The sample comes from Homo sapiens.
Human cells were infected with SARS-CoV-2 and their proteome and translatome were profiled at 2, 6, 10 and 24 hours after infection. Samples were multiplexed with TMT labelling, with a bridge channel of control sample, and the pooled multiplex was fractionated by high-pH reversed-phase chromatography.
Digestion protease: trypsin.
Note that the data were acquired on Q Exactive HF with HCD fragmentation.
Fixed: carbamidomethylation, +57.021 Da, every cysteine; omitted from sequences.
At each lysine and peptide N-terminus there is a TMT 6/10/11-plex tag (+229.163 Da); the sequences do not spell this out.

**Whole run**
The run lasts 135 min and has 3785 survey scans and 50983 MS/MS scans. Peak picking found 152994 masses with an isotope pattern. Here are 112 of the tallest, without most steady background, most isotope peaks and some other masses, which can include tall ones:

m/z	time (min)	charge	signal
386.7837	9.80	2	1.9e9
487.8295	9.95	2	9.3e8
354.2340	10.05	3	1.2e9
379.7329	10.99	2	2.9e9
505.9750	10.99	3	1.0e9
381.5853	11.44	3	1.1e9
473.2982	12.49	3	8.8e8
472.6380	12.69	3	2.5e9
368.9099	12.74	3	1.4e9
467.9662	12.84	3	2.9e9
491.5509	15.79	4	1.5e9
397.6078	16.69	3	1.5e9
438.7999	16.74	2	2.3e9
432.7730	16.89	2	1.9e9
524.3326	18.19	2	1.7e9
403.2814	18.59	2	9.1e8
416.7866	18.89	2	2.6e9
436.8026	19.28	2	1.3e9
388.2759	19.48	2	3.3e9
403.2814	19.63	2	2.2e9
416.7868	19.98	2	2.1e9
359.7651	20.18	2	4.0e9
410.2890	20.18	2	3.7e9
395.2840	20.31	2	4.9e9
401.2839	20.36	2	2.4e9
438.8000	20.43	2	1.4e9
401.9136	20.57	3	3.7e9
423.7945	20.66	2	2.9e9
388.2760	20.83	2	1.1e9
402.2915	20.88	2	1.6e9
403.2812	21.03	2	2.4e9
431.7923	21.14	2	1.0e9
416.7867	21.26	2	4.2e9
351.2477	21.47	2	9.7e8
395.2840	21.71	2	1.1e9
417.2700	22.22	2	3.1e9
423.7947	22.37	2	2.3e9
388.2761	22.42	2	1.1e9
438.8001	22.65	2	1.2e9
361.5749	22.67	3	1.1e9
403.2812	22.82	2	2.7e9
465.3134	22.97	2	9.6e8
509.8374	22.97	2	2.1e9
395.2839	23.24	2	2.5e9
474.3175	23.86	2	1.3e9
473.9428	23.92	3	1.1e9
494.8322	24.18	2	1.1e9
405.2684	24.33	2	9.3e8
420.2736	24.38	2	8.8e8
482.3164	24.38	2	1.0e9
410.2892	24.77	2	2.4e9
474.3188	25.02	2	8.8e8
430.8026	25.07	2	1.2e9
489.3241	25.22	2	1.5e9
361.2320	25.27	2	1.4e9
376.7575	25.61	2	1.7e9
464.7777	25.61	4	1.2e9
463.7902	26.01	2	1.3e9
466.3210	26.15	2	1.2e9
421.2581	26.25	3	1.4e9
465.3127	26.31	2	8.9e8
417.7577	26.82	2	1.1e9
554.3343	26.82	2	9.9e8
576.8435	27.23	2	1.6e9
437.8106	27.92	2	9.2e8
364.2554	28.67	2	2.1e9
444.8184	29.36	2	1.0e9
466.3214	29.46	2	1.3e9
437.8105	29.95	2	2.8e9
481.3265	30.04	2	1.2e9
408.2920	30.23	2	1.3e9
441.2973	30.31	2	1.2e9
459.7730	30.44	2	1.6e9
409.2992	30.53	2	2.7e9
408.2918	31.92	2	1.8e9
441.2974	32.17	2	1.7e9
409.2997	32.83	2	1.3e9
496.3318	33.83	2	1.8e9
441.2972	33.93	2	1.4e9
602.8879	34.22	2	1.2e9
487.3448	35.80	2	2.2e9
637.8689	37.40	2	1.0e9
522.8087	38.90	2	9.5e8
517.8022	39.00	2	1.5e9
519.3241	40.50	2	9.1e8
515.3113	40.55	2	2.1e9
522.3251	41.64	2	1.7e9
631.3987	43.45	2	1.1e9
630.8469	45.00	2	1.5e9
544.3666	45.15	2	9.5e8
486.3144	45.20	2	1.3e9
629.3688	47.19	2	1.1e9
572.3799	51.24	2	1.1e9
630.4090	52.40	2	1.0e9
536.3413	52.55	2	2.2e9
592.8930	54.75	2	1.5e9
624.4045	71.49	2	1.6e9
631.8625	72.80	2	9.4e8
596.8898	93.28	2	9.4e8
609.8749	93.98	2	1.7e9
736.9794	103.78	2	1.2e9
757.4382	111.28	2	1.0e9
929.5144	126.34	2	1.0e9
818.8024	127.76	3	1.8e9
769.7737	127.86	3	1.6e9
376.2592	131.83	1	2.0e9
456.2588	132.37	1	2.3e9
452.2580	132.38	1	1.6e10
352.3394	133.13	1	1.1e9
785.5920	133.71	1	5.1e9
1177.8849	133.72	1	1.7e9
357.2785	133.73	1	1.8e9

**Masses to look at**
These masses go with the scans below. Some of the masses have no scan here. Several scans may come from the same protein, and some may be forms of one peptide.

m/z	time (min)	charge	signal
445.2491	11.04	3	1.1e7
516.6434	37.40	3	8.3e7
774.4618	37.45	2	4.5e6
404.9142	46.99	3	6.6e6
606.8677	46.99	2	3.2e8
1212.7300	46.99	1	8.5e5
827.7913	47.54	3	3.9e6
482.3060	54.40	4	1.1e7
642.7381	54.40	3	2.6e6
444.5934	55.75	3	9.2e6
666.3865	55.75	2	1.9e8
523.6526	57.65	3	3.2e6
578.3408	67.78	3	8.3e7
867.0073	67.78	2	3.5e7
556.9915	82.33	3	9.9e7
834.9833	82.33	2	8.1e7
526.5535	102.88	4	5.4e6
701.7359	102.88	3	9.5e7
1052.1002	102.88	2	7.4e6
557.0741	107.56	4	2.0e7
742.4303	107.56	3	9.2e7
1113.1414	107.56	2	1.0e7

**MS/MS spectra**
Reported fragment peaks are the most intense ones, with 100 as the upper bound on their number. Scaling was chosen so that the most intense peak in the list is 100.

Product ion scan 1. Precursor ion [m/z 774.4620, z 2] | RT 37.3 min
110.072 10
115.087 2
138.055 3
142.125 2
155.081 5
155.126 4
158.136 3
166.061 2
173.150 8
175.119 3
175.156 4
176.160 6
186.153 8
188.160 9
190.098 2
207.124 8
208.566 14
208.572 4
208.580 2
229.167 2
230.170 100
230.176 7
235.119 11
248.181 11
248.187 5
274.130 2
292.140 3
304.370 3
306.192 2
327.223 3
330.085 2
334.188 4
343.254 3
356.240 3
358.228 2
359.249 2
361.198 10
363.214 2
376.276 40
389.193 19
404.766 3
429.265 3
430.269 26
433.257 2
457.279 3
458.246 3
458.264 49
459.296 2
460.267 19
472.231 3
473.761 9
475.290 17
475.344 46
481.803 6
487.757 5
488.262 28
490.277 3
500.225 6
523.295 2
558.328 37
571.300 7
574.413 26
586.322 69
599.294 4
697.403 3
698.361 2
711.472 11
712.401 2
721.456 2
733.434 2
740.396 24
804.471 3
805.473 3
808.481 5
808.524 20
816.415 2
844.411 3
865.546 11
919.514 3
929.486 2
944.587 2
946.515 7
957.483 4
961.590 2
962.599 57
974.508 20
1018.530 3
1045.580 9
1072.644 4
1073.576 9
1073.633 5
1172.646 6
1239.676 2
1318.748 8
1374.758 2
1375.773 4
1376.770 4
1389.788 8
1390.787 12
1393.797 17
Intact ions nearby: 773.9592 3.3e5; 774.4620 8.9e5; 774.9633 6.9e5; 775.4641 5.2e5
Candidates, best first: {"PMQPGPHVVK": "firm, 99%"}
Source protein: Filamin-B (FLNB, O75369)
Assignments: 110.072 (imm(H)), 155.081 (internal PG), 207.124 (internal PH-CO), 230.170 (intact tag), 235.119 (internal PH), 292.140 (internal GPH), 327.223 (b1), 334.188 (internal PHV), 359.249 (y1-NH3), 376.276 (y1), 389.193 (internal PGPH), 404.766 (y5^2), 430.269 (a2), 433.257 (internal PHVV), 458.264 (b2), 475.344 (y2), 481.803 (y7^2), 487.757 (b7^2), 488.262 (internal PGPHV), 558.328 (a3), 574.413 (y3), 586.322 (b3), 711.472 (y4), 712.401 (a5), 740.396 (b5), 808.524 (y5), 865.546 (y6), 946.515 (a7), 957.483 (b7-NH3), 962.599 (y7), 974.508 (b7), 1045.580 (a8), 1073.576 (b8), 1073.633 (y8-NH3), 1172.646 (b9)

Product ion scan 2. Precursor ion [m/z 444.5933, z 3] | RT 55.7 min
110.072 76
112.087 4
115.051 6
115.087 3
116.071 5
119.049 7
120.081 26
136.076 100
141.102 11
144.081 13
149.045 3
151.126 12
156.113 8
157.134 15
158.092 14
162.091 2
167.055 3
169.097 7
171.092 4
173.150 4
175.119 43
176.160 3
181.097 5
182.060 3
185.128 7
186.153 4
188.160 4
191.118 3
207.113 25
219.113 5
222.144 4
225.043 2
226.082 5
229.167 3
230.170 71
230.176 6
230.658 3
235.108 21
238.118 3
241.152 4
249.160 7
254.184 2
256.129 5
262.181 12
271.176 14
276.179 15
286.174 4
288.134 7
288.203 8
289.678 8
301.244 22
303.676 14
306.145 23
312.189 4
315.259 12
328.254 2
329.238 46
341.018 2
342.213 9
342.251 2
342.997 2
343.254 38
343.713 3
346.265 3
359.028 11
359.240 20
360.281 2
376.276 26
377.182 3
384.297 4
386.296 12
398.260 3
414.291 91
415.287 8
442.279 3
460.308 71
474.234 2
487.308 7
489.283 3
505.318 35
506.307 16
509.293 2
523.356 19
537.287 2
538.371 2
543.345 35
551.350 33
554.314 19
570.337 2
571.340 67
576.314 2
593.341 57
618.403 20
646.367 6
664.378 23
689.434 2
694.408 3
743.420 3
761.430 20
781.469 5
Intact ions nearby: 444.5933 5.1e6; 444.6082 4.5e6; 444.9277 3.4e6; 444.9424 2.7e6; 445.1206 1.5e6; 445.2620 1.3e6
Candidates, best first: {"VNQPASFAIR": "firm, 99%"}
Source protein: Filamin-B (FLNB, O75369)
Assignments: 112.087 (imm(R-NH3)), 120.081 (imm(F)), 158.092 (y1-NH3), 175.119 (y1), 230.170 (intact tag), 238.118 (internal PAS-H2O), 256.129 (internal PAS), 271.176 (y2-NH3), 288.134 (internal ASF-H2O), 288.203 (y2), 301.244 (a1), 306.145 (internal ASF), 329.238 (b1), 342.213 (y3-NH3), 359.240 (y3), 377.182 (internal ASFA), 415.287 (a2), 474.234 (internal PASFA), 489.283 (y4-NH3), 506.307 (y4), 543.345 (a3), 554.314 (b3-NH3), 571.340 (b3), 576.314 (y5-NH3), 593.341 (y5), 646.367 (y6-H2O), 664.378 (y6), 743.420 (y7-H2O), 761.430 (y7)

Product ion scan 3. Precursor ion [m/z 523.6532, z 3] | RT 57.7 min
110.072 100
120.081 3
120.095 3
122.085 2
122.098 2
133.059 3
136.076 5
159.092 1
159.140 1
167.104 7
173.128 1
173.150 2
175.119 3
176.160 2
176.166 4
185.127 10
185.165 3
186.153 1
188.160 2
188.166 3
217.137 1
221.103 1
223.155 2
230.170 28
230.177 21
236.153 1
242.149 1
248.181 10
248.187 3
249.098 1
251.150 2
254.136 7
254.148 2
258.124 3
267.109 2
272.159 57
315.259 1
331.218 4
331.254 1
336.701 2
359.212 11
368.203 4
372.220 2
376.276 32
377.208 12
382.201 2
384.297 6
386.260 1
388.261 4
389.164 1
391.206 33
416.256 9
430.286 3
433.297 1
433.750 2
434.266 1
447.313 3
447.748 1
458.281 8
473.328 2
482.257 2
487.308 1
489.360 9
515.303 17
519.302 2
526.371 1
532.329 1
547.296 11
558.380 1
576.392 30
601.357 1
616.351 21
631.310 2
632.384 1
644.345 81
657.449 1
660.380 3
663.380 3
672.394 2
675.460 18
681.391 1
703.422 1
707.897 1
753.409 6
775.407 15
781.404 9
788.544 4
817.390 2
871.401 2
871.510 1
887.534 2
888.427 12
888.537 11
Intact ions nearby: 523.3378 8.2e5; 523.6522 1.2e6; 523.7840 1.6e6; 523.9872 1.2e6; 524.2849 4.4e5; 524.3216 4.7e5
Candidates, best first: {"EVGEHLVSIK": "firm, 99%"}
Source protein: Filamin-B (FLNB, O75369)
Assignments: 110.072 (imm(H)), 223.155 (internal HL-CO), 230.170 (intact tag), 249.098 (internal EH-H2O), 251.150 (internal HL), 267.109 (internal EH), 331.218 (a1), 359.212 (b1), 376.276 (y1), 382.201 (b5-H2O^2), 386.260 (y5-NH3^2), 391.206 (b5^2), 430.286 (a2), 447.748 (b6^2), 458.281 (b2), 487.308 (a3), 489.360 (y2), 515.303 (b3), 558.380 (y3-H2O), 576.392 (y3), 616.351 (a4), 644.345 (b4), 657.449 (y4-H2O), 675.460 (y4), 753.409 (a5), 781.404 (b5), 788.544 (y5)

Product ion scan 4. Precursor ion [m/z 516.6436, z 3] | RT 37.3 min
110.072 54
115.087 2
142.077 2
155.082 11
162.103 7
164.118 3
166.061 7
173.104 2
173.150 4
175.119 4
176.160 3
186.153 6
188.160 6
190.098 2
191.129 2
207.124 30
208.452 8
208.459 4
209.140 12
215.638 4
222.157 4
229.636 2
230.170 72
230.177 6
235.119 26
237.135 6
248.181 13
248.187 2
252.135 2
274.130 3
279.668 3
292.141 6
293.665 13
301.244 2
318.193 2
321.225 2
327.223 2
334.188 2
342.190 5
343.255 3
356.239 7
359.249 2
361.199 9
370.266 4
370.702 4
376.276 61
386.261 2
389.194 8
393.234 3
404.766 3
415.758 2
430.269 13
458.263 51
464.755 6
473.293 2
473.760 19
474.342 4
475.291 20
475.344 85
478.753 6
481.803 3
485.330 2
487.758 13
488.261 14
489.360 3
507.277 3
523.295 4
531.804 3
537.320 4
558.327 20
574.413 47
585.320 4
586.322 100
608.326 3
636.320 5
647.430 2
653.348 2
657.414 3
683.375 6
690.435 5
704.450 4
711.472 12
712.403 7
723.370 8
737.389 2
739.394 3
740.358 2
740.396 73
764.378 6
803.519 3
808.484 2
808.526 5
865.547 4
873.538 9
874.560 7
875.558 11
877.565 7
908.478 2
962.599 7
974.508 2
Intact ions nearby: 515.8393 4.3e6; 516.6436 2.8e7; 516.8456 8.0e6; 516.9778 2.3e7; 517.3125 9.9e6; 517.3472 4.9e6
Same neutral mass as scan 1, at another charge and at about the same time. Recurring here: scan 1's y2, y3, y4, y5, y5^2, y6, y7 and y7^2.
Candidates, best first: {"PMQPGPHVVK": "firm, 99%"}
Source protein: Filamin-B (FLNB, O75369)
Assignments: 110.072 (imm(H)), 155.082 (internal PG), 207.124 (internal PH-CO), 209.140 (internal HV-CO), 230.170 (intact tag), 235.119 (internal PH), 237.135 (internal HV), 252.135 (internal PGP), 292.141 (internal GPH), 327.223 (b1), 334.188 (internal PHV), 356.239 (y4^2), 359.249 (y1-NH3), 376.276 (y1), 389.194 (internal PGPH), 404.766 (y5^2), 430.269 (a2), 458.263 (b2), 473.293 (y7-NH3^2), 475.344 (y2), 478.753 (b7-H2O^2), 481.803 (y7^2), 487.758 (b7^2), 488.261 (internal PGPHV), 537.320 (y8-NH3^2), 558.327 (a3), 574.413 (y3), 586.322 (b3), 683.375 (b4), 711.472 (y4), 712.403 (a5), 723.370 (b5-NH3), 740.396 (b5), 808.526 (y5), 865.547 (y6), 962.599 (y7), 974.508 (b7)

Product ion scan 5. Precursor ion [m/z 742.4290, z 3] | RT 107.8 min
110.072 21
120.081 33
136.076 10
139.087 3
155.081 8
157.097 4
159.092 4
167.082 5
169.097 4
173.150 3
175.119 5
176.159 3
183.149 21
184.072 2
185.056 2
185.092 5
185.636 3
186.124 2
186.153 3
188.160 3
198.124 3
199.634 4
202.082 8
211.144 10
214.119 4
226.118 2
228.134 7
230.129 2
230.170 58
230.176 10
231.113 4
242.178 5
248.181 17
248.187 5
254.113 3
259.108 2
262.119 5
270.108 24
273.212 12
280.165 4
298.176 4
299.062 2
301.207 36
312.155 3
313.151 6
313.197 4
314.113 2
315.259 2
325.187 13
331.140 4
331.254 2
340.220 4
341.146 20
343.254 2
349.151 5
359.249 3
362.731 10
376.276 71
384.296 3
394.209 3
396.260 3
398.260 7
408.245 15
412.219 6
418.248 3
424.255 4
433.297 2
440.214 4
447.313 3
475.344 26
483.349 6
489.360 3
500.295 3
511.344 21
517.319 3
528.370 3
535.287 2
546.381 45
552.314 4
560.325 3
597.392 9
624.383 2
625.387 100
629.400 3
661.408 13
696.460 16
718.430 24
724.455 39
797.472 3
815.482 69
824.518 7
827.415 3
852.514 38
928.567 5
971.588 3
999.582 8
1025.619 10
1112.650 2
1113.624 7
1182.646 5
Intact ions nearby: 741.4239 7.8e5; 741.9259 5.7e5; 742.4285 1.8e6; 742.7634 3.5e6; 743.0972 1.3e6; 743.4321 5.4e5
Candidates, best first: {"APLNVQFNSPLPGDAVK": "firm, 99%"}
Source protein: Filamin-B (FLNB, O75369)
Assignments: 120.081 (imm(F)), 155.081 (internal PG), 157.097 (internal SP-CO), 167.082 (internal SP-H2O), 183.149 (internal PL-CO), 184.072 (internal NS-H2O), 185.092 (internal SP), 186.124 (internal NV-CO), 202.082 (internal NS), 211.144 (internal PL), 214.119 (internal NV), 228.134 (internal LN), 230.170 (intact tag), 262.119 (internal FN), 270.108 (internal PGD), 273.212 (a1), 280.165 (internal SPL-H2O), 298.176 (internal SPL), 301.207 (b1), 325.187 (internal PLN), 331.140 (internal FNS-H2O), 341.146 (internal PGDA), 349.151 (internal FNS), 359.249 (y1-NH3), 376.276 (y1), 398.260 (b2), 408.245 (y6^2), 412.219 (internal NSPL), 424.255 (internal PLNV), 440.214 (internal PGDAV), 475.344 (y2), 483.349 (a3), 511.344 (b3), 528.370 (y3-H2O), 546.381 (y3), 552.314 (internal PLNVQ), 597.392 (a4), 625.387 (b4), 661.408 (y4), 696.460 (a5), 718.430 (y5), 724.455 (b5), 797.472 (y6-H2O), 815.482 (y6), 824.518 (a6), 852.514 (b6), 928.567 (y7), 971.588 (a7), 999.582 (b7), 1025.619 (y8), 1112.650 (y9), 1113.624 (b8), 1182.646 (b9-H2O)

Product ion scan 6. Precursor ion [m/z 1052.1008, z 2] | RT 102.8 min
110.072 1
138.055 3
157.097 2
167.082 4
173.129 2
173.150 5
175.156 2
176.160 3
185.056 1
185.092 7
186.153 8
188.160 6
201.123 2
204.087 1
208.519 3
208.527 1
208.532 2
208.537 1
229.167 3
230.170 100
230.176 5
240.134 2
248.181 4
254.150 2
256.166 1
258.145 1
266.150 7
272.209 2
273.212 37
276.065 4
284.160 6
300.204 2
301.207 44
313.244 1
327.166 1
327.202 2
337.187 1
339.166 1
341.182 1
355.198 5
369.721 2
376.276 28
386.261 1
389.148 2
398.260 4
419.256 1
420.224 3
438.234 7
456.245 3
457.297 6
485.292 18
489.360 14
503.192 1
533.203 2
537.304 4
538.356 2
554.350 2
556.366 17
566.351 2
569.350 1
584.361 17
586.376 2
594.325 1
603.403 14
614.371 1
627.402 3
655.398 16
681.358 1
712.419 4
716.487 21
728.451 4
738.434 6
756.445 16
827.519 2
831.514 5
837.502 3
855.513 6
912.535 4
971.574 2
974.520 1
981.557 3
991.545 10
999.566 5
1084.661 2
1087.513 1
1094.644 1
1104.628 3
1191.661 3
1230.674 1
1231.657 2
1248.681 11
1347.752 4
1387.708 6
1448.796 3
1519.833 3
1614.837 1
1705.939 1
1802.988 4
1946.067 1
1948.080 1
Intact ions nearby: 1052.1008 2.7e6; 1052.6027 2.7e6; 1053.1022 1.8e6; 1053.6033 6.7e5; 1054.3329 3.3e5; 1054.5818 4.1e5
Candidates, best first: {"APSVATVGSICDLNLK": "firm, 99%"}
Source protein: Filamin-B (FLNB, O75369)
Assignments: 157.097 (internal VG), 167.082 (internal PS-H2O), 173.129 (internal TV-CO), 185.092 (internal PS), 201.123 (internal TV), 230.170 (intact tag), 240.134 (internal SVA-H2O), 258.145 (internal SVA), 266.150 (internal PSV-H2O), 273.212 (a1), 276.065 (internal CD), 284.160 (internal PSV), 301.207 (b1), 355.198 (internal PSVA), 376.276 (y1), 389.148 (internal ICD), 398.260 (b2), 456.245 (internal DLNL), 457.297 (a3), 485.292 (b3), 489.360 (y2), 503.192 (internal CDLN), 556.366 (a4), 566.351 (b4-H2O), 584.361 (b4), 586.376 (y3-NH3), 603.403 (y3), 627.402 (a5), 655.398 (b5), 716.487 (y4), 728.451 (a6), 738.434 (b6-H2O), 756.445 (b6), 827.519 (a7), 831.514 (y5), 837.502 (b7-H2O), 855.513 (b7), 912.535 (b8), 971.574 (a9), 974.520 (y6-NH3), 981.557 (b9-H2O), 991.545 (y6), 999.566 (b9), 1094.644 (b10-H2O), 1104.628 (y7), 1191.661 (y8), 1230.674 (y9-H2O), 1231.657 (y9-NH3), 1248.681 (y9), 1347.752 (y10), 1387.708 (b12), 1448.796 (y11), 1519.833 (y12), 1614.837 (b14), 1705.939 (y14), 1802.988 (y15)

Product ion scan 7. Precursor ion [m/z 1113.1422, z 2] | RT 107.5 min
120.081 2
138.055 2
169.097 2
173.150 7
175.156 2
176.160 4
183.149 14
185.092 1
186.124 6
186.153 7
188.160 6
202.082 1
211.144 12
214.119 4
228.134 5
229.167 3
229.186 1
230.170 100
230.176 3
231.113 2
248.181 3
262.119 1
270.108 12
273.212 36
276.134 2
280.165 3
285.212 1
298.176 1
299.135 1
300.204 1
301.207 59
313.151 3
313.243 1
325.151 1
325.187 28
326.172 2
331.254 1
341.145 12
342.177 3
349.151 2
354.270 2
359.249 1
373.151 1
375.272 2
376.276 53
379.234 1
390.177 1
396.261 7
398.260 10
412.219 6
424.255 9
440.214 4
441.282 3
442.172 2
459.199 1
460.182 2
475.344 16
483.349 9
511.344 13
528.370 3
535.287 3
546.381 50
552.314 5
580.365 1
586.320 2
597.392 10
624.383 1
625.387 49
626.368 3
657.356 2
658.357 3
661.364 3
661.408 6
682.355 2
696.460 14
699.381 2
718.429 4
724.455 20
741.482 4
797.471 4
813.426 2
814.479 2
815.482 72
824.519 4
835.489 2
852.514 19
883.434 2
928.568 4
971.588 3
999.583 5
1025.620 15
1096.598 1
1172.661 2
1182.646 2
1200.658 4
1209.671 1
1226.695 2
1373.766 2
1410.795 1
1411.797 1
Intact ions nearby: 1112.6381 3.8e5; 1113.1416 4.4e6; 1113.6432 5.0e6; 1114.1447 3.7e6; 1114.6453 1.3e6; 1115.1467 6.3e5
The same neutral mass as scan 5, at another charge and at about the same time. The peaks in common include that scan's y1, y2, y3, y4, y5, y6, y7 and y8.
Candidates, best first: {"APLNVQFNSPLPGDAVK": "firm, 99%"}
Source protein: Filamin-B (FLNB, O75369)
Assignments: 120.081 (imm(F)), 183.149 (internal PL-CO), 185.092 (internal SP), 186.124 (internal NV-CO), 202.082 (internal NS), 211.144 (internal PL), 214.119 (internal NV), 228.134 (internal LN), 230.170 (intact tag), 262.119 (internal FN), 270.108 (internal PGD), 273.212 (a1), 276.134 (internal QF), 280.165 (internal SPL-H2O), 298.176 (internal SPL), 299.135 (internal NSP), 301.207 (b1), 325.187 (internal PLN), 341.145 (internal PGDA), 342.177 (internal NVQ), 349.151 (internal FNS), 359.249 (y1-NH3), 376.276 (y1), 390.177 (internal QFN), 398.260 (b2), 412.219 (internal NSPL), 424.255 (internal PLNV), 440.214 (internal PGDAV), 475.344 (y2), 483.349 (a3), 511.344 (b3), 528.370 (y3-H2O), 546.381 (y3), 552.314 (internal PLNVQ), 597.392 (a4), 625.387 (b4), 661.408 (y4), 696.460 (a5), 699.381 (internal PLNVQF), 718.429 (y5), 724.455 (b5), 797.471 (y6-H2O), 815.482 (y6), 824.519 (a6), 835.489 (b6-NH3), 852.514 (b6), 928.568 (y7), 971.588 (a7), 999.583 (b7), 1025.620 (y8), 1096.598 (b8-NH3), 1172.661 (a9), 1182.646 (b9-H2O), 1200.658 (b9), 1209.671 (y10-NH3), 1226.695 (y10), 1373.766 (y11), 1410.795 (b11), 1411.797 (b11 iso1)

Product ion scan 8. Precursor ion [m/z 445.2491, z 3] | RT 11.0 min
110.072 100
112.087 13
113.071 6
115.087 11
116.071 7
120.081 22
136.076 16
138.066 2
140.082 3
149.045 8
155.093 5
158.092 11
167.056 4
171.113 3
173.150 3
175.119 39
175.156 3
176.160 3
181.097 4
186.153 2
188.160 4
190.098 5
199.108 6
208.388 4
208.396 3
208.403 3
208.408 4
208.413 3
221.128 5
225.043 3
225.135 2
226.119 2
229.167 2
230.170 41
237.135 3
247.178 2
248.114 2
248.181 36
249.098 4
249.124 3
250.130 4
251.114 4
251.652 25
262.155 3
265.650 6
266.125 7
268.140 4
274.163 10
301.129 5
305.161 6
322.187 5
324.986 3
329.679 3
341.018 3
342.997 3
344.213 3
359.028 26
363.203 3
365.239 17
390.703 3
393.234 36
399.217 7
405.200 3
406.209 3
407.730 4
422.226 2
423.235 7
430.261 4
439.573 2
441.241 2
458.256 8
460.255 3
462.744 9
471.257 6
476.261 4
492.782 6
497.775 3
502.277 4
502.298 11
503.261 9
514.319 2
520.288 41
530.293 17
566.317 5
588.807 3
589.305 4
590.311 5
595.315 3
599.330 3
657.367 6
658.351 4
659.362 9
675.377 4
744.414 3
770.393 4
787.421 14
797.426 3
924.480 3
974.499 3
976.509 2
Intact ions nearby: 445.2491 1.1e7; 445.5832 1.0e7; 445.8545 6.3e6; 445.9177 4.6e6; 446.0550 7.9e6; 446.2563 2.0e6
Candidates, best first: {"YHQRPTFR": "firm, 99%"}
Source protein: Filamin-B (FLNB, O75369)
Assignments: 110.072 (imm(H)), 112.087 (imm(R-NH3)), 120.081 (imm(F)), 136.076 (imm(Y)), 158.092 (y1-NH3), 171.113 (internal PT-CO), 175.119 (y1), 181.097 (internal PT-H2O), 199.108 (internal PT), 221.128 (internal TF-CO), 230.170 (intact tag), 249.124 (internal TF), 265.650 (b2^2), 266.125 (internal HQ), 305.161 (y2-NH3), 322.187 (y2), 329.679 (b3^2), 365.239 (a1), 393.234 (b1), 399.217 (b4-NH3^2), 406.209 (y3-NH3), 407.730 (b4^2), 422.226 (internal HQR), 423.235 (y3), 439.573 (parent-NH3^3), 462.744 (y7-NH3^2), 471.257 (y7^2), 497.775 (b6-H2O^2), 502.277 (y4-H2O), 502.298 (a2), 503.261 (y4-NH3), 520.288 (y4), 530.293 (b2), 658.351 (b3), 659.362 (y5-NH3), 787.421 (y6-NH3), 797.426 (b4-NH3), 924.480 (y7-NH3)

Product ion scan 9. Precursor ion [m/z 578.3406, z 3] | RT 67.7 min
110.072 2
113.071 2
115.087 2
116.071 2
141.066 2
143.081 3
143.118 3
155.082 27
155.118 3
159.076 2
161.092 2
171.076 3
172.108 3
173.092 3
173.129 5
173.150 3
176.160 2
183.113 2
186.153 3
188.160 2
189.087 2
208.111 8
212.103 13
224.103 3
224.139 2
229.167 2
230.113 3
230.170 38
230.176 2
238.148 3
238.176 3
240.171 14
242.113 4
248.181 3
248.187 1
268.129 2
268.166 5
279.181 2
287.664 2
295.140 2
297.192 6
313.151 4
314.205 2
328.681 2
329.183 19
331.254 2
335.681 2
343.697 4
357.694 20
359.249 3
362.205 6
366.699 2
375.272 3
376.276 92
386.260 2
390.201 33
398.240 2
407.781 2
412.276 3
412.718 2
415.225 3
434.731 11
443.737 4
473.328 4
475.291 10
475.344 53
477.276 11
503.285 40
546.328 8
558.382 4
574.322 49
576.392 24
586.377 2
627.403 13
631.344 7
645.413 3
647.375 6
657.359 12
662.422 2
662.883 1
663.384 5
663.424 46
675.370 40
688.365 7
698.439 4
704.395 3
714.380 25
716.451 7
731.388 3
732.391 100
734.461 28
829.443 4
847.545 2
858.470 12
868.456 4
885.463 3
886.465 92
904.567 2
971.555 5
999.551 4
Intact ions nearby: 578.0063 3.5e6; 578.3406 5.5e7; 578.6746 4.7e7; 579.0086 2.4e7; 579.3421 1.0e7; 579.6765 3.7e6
Candidates, best first: {"CLATGPGIASTVK": "firm, 99%"}
Source protein: Filamin-B (FLNB, O75369)
Assignments: 141.066 (internal TG-H2O), 155.082 (internal GP), 159.076 (internal TG), 161.092 (internal ST-CO), 171.076 (internal ST-H2O), 173.092 (internal AT), 189.087 (internal ST), 212.103 (internal GPG), 230.113 (internal ATG), 230.170 (intact tag), 238.176 (y2^2), 268.166 (internal PGI), 313.151 (internal TGPG), 329.183 (internal GIAS), 359.249 (y1-NH3), 362.205 (a1), 376.276 (y1), 390.201 (b1), 475.291 (a2), 475.344 (y2), 503.285 (b2), 546.328 (a3), 558.382 (y3-H2O), 574.322 (b3), 576.392 (y3), 645.413 (y4-H2O), 647.375 (a4), 657.359 (b4-H2O), 663.424 (y4), 675.370 (b4), 704.395 (a5), 714.380 (b5-H2O), 716.451 (y5-H2O), 732.391 (b5), 734.461 (y5), 829.443 (b6), 847.545 (y6), 858.470 (a7), 868.456 (b7-H2O), 886.465 (b7), 904.567 (y7), 971.555 (a8), 999.551 (b8)

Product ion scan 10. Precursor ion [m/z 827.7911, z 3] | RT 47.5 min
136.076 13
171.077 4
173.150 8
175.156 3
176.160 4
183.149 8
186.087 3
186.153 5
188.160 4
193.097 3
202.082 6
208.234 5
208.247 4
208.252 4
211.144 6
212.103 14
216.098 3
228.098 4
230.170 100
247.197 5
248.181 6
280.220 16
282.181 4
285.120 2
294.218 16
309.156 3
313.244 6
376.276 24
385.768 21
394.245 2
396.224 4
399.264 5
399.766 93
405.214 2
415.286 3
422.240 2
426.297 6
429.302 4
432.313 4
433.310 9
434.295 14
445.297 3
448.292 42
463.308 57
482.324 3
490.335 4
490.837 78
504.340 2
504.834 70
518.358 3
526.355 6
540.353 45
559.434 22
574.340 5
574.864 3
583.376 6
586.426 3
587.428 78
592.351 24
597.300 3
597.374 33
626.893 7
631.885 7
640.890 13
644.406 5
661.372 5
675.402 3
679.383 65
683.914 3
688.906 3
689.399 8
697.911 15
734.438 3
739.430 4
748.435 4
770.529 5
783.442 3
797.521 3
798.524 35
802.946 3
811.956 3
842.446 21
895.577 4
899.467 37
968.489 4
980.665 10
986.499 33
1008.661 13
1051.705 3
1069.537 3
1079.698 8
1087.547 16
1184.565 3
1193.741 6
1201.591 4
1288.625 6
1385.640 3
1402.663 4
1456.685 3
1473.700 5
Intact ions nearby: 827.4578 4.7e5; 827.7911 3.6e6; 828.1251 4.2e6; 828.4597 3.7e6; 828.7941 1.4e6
Candidates, best first: {"KPNPLANSNTSGYSESK": "firm, 99%"}
Source protein: E3 ubiquitin-protein ligase TRIP12 (TRIP12, Q14669)
Assignments: 136.076 (imm(Y)), 183.149 (internal PL-CO), 186.087 (internal AN), 202.082 (internal NS), 211.144 (internal PL), 212.103 (internal PN), 216.098 (internal NT), 230.170 (intact tag), 282.181 (internal PLA), 294.218 (b1^2), 309.156 (internal PNP), 376.276 (y1), 396.224 (internal NPLA), 399.766 (b3^2), 422.240 (internal PNPL), 445.297 (y2-H2O), 448.292 (b4^2), 463.308 (y2), 504.834 (b5^2), 540.353 (b6^2), 559.434 (a1), 574.340 (y3-H2O), 587.428 (b1), 592.351 (y3), 597.300 (internal PLANSN), 597.374 (b7^2), 631.885 (b8-H2O^2), 640.890 (b8^2), 661.372 (y4-H2O), 679.383 (y4), 688.906 (b9-H2O^2), 689.399 (b9-NH3^2), 697.911 (b9^2), 739.430 (b10-H2O^2), 748.435 (b10^2), 770.529 (a3), 783.442 (b11-NH3^2), 798.524 (b3), 811.956 (b12-NH3^2), 842.446 (y5), 895.577 (b4), 899.467 (y6), 968.489 (y7-H2O), 980.665 (a5), 986.499 (y7), 1008.661 (b5), 1051.705 (a6), 1069.537 (y8-H2O), 1079.698 (b6), 1087.547 (y8), 1184.565 (y9-NH3), 1193.741 (b7), 1201.591 (y9), 1288.625 (y10), 1385.640 (y11-NH3), 1402.663 (y11), 1456.685 (y12-NH3), 1473.700 (y12)

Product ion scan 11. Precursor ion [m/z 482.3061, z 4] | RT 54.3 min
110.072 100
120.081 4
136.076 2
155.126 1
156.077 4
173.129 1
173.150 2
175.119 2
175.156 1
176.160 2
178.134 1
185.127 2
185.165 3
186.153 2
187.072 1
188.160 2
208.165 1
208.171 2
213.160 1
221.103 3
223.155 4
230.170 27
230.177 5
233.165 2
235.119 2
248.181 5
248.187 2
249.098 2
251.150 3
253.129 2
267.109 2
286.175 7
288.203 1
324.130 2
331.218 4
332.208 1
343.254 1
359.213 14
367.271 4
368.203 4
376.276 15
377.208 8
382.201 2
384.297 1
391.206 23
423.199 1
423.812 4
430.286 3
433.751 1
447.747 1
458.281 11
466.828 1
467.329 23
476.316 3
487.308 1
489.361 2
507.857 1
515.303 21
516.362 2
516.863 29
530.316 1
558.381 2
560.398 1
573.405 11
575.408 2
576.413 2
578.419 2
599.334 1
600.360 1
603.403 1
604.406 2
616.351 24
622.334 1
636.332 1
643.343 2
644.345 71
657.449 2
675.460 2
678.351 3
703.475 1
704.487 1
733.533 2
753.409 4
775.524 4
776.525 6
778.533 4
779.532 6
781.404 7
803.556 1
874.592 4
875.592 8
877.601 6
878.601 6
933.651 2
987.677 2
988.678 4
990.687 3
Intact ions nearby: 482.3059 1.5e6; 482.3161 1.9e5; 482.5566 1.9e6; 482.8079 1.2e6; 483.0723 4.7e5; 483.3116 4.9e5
Relative to scan 3, this peptide measures about 357.26 Da heavier. Recurring here: scan 3's b1, b2, b3, b4, b5, b5^2, b6^2 and y1. Moved by the same mass: that scan's y3 to 933.651 (y4 here).
Candidates, best first: {"EVGEHLVSIKK": "firm, 99%"}
Source protein: Filamin-B (FLNB, O75369)
Assignments: 110.072 (imm(H)), 185.165 (internal LV-CO), 187.072 (internal GE), 213.160 (internal LV), 223.155 (internal HL-CO), 230.170 (intact tag), 249.098 (internal EH-H2O), 251.150 (internal HL), 267.109 (internal EH), 324.130 (internal GEH), 331.218 (a1), 359.213 (b1), 367.271 (y2^2), 376.276 (y1), 382.201 (b5-H2O^2), 391.206 (b5^2), 423.199 (internal VGEH), 423.812 (y3^2), 430.286 (a2), 447.747 (b6^2), 458.281 (b2), 467.329 (y4^2), 487.308 (a3), 507.857 (y5-H2O^2), 515.303 (b3), 516.863 (y5^2), 558.381 (internal SIK), 573.405 (y6^2), 616.351 (a4), 644.345 (b4), 657.449 (internal VSIK), 733.533 (y2), 753.409 (a5), 781.404 (b5), 933.651 (y4)

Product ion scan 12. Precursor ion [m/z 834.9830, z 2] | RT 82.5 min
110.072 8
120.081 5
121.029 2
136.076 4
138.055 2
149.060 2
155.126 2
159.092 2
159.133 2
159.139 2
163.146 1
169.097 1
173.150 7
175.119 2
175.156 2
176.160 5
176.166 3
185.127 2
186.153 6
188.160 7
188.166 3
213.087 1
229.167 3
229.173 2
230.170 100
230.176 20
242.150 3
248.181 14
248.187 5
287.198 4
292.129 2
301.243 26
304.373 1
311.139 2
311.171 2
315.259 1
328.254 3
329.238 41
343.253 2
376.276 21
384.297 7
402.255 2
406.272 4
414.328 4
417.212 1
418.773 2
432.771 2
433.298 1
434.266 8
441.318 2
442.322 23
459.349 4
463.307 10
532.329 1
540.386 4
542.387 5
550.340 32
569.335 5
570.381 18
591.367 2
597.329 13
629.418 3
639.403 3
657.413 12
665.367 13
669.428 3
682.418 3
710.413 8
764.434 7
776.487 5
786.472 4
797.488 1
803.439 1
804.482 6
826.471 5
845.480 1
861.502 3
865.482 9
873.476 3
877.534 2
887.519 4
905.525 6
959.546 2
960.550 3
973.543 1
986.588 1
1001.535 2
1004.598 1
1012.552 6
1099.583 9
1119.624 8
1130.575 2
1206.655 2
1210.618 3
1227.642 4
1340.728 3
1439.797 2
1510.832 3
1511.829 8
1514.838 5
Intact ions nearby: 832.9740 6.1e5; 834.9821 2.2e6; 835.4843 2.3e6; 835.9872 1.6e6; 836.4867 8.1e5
Candidates, best first: {"VLQSFTVDSSK": "firm, 99%"}
Source protein: Filamin-B (FLNB, O75369)
Assignments: 120.081 (imm(F)), 230.170 (intact tag), 242.150 (internal LQ), 301.243 (a1), 329.238 (b1), 376.276 (y1), 414.328 (a2), 442.322 (b2), 463.307 (y2), 532.329 (y3-H2O), 542.387 (a3), 550.340 (y3), 570.381 (b3), 629.418 (a4), 639.403 (b4-H2O), 657.413 (b4), 665.367 (y4), 764.434 (y5), 776.487 (a5), 786.472 (b5-H2O), 804.482 (b5), 826.471 (parent-NH3^2), 865.482 (y6), 877.534 (a6), 887.519 (b6-H2O), 905.525 (b6), 986.588 (b7-H2O), 1004.598 (b7), 1012.552 (y7), 1099.583 (y8), 1119.624 (b8), 1206.655 (b9), 1210.618 (y9-NH3), 1227.642 (y9), 1340.728 (y10)

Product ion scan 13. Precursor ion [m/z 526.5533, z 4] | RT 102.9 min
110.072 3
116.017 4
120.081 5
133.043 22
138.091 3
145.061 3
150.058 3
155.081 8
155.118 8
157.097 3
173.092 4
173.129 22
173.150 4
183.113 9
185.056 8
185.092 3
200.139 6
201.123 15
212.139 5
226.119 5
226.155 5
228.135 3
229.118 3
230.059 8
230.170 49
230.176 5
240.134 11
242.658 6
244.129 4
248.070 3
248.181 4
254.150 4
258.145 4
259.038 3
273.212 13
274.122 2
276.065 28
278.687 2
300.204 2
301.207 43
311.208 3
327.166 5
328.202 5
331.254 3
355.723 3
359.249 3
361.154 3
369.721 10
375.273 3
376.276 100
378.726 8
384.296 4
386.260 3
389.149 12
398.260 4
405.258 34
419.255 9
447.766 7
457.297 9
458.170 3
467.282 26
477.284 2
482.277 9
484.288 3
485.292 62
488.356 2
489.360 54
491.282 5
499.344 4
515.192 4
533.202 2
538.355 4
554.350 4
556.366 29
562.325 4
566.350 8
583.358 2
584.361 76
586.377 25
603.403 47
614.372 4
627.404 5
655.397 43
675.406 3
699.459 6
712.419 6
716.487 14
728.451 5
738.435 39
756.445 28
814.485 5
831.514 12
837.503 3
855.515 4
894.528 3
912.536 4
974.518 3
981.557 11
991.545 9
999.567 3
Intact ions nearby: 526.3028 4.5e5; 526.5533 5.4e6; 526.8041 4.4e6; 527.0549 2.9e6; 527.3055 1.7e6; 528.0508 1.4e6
Same neutral mass as scan 6, at another charge and at about the same time. The peaks in common include that scan's b8, b9, y1, y2, y3, y4, y5 and y6.
Candidates, best first: {"APSVATVGSICDLNLK": "firm, 99%"}
Source protein: Filamin-B (FLNB, O75369)
Assignments: 133.043 (imm(C(cam))), 145.061 (internal GS), 155.081 (internal AT-H2O), 157.097 (internal VG), 173.092 (internal AT), 173.129 (internal TV-CO), 183.113 (internal TV-H2O), 185.092 (internal PS), 200.139 (internal LN-CO), 201.123 (internal TV), 226.119 (internal VGS-H2O), 228.135 (internal LN), 229.118 (internal DL), 230.170 (intact tag), 240.134 (internal SVA-H2O), 244.129 (internal VGS), 248.070 (internal CD-CO), 258.145 (internal SVA), 273.212 (a1), 274.122 (internal IC), 276.065 (internal CD), 301.207 (b1), 359.249 (y1-NH3), 361.154 (internal SIC), 376.276 (y1), 389.149 (internal ICD), 398.260 (b2), 457.297 (a3), 467.282 (b3-H2O), 485.292 (b3), 489.360 (y2), 556.366 (a4), 566.350 (b4-H2O), 584.361 (b4), 586.377 (y3-NH3), 603.403 (y3), 627.404 (a5), 655.397 (b5), 699.459 (y4-NH3), 716.487 (y4), 728.451 (a6), 738.435 (b6-H2O), 756.445 (b6), 814.485 (y5-NH3), 831.514 (y5), 837.503 (b7-H2O), 855.515 (b7), 894.528 (b8-H2O), 912.536 (b8), 974.518 (y6-NH3), 981.557 (b9-H2O), 991.545 (y6), 999.567 (b9)

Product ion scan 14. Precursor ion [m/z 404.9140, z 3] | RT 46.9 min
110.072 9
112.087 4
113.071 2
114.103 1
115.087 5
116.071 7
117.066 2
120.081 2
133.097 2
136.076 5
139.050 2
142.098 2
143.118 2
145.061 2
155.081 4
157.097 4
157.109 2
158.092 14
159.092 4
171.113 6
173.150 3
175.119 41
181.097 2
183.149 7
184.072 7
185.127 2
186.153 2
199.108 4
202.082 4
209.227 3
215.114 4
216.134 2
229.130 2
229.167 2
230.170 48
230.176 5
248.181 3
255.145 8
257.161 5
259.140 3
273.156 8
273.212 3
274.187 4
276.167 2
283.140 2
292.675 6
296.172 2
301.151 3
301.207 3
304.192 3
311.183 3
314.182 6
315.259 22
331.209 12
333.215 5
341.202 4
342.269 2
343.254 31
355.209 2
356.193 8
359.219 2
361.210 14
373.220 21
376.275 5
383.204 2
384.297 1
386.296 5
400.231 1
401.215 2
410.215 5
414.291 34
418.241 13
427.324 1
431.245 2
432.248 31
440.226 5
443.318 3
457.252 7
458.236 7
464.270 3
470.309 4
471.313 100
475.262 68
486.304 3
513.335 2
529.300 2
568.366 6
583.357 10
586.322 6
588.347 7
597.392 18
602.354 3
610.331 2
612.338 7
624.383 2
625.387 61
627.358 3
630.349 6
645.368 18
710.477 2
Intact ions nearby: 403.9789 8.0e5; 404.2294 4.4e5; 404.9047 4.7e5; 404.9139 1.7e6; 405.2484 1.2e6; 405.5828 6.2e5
Candidates, best first: {"IAGPGLGSGVR": "firm, 99%"}
Source protein: Filamin-B (FLNB, O75369)
Assignments: 112.087 (imm(R-NH3)), 117.066 (internal GS-CO), 143.118 (internal GL-CO), 145.061 (internal GS), 155.081 (internal GP), 157.097 (internal GV), 157.109 (y1-H2O), 158.092 (y1-NH3), 171.113 (internal GL), 175.119 (y1), 184.072 (internal GSG-H2O), 202.082 (internal GSG), 229.130 (y5-H2O^2), 230.170 (intact tag), 257.161 (y2-NH3), 274.187 (y2), 283.140 (internal AGPG), 301.151 (internal GSGV), 314.182 (y3-NH3), 315.259 (a1), 331.209 (y3), 343.254 (b1), 386.296 (a2), 400.231 (y4-H2O), 401.215 (y4-NH3), 414.291 (b2), 418.241 (y4), 443.318 (a3), 457.252 (y5-H2O), 458.236 (y5-NH3), 471.313 (b3), 475.262 (y5), 568.366 (b4), 588.347 (y6), 597.392 (a5), 625.387 (b5), 627.358 (y7-H2O), 645.368 (y7)

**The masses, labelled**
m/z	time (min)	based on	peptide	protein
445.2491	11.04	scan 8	YHQRPTFR	FLNB
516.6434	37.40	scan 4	PMQPGPHVVK	FLNB
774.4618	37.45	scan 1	PMQPGPHVVK	FLNB
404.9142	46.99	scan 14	IAGPGLGSGVR	FLNB
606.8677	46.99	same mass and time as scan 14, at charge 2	IAGPGLGSGVR	FLNB
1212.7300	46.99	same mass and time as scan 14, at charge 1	IAGPGLGSGVR	FLNB
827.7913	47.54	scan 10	KPNPLANSNTSGYSESK	TRIP12
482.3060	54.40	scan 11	EVGEHLVSIKK	FLNB
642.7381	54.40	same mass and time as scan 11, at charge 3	EVGEHLVSIKK	FLNB
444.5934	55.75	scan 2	VNQPASFAIR	FLNB
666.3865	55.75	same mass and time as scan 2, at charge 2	VNQPASFAIR	FLNB
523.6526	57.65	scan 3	EVGEHLVSIK	FLNB
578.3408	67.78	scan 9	CLATGPGIASTVK	FLNB
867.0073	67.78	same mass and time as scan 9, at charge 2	CLATGPGIASTVK	FLNB
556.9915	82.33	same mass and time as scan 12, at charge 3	VLQSFTVDSSK	FLNB
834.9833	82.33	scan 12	VLQSFTVDSSK	FLNB
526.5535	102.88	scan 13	APSVATVGSICDLNLK	FLNB
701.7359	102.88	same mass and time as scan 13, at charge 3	APSVATVGSICDLNLK	FLNB
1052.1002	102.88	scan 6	APSVATVGSICDLNLK	FLNB
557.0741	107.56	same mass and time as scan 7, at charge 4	APLNVQFNSPLPGDAVK	FLNB
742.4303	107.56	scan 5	APLNVQFNSPLPGDAVK	FLNB
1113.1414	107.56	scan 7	APLNVQFNSPLPGDAVK	FLNB

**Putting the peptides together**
- Scans 1, 2, 3, 4, 5, 6, 7, 8, 9, 11, 12, 13 and 14: 10 peptides of Filamin-B (FLNB, O75369). These scans cover residues 66-73, 420-429, 878-894, 1426-1436, 1439-1449, 1617-1629, 1970-1980, 2105-2120 and 2302-2311 of its 2602 residues.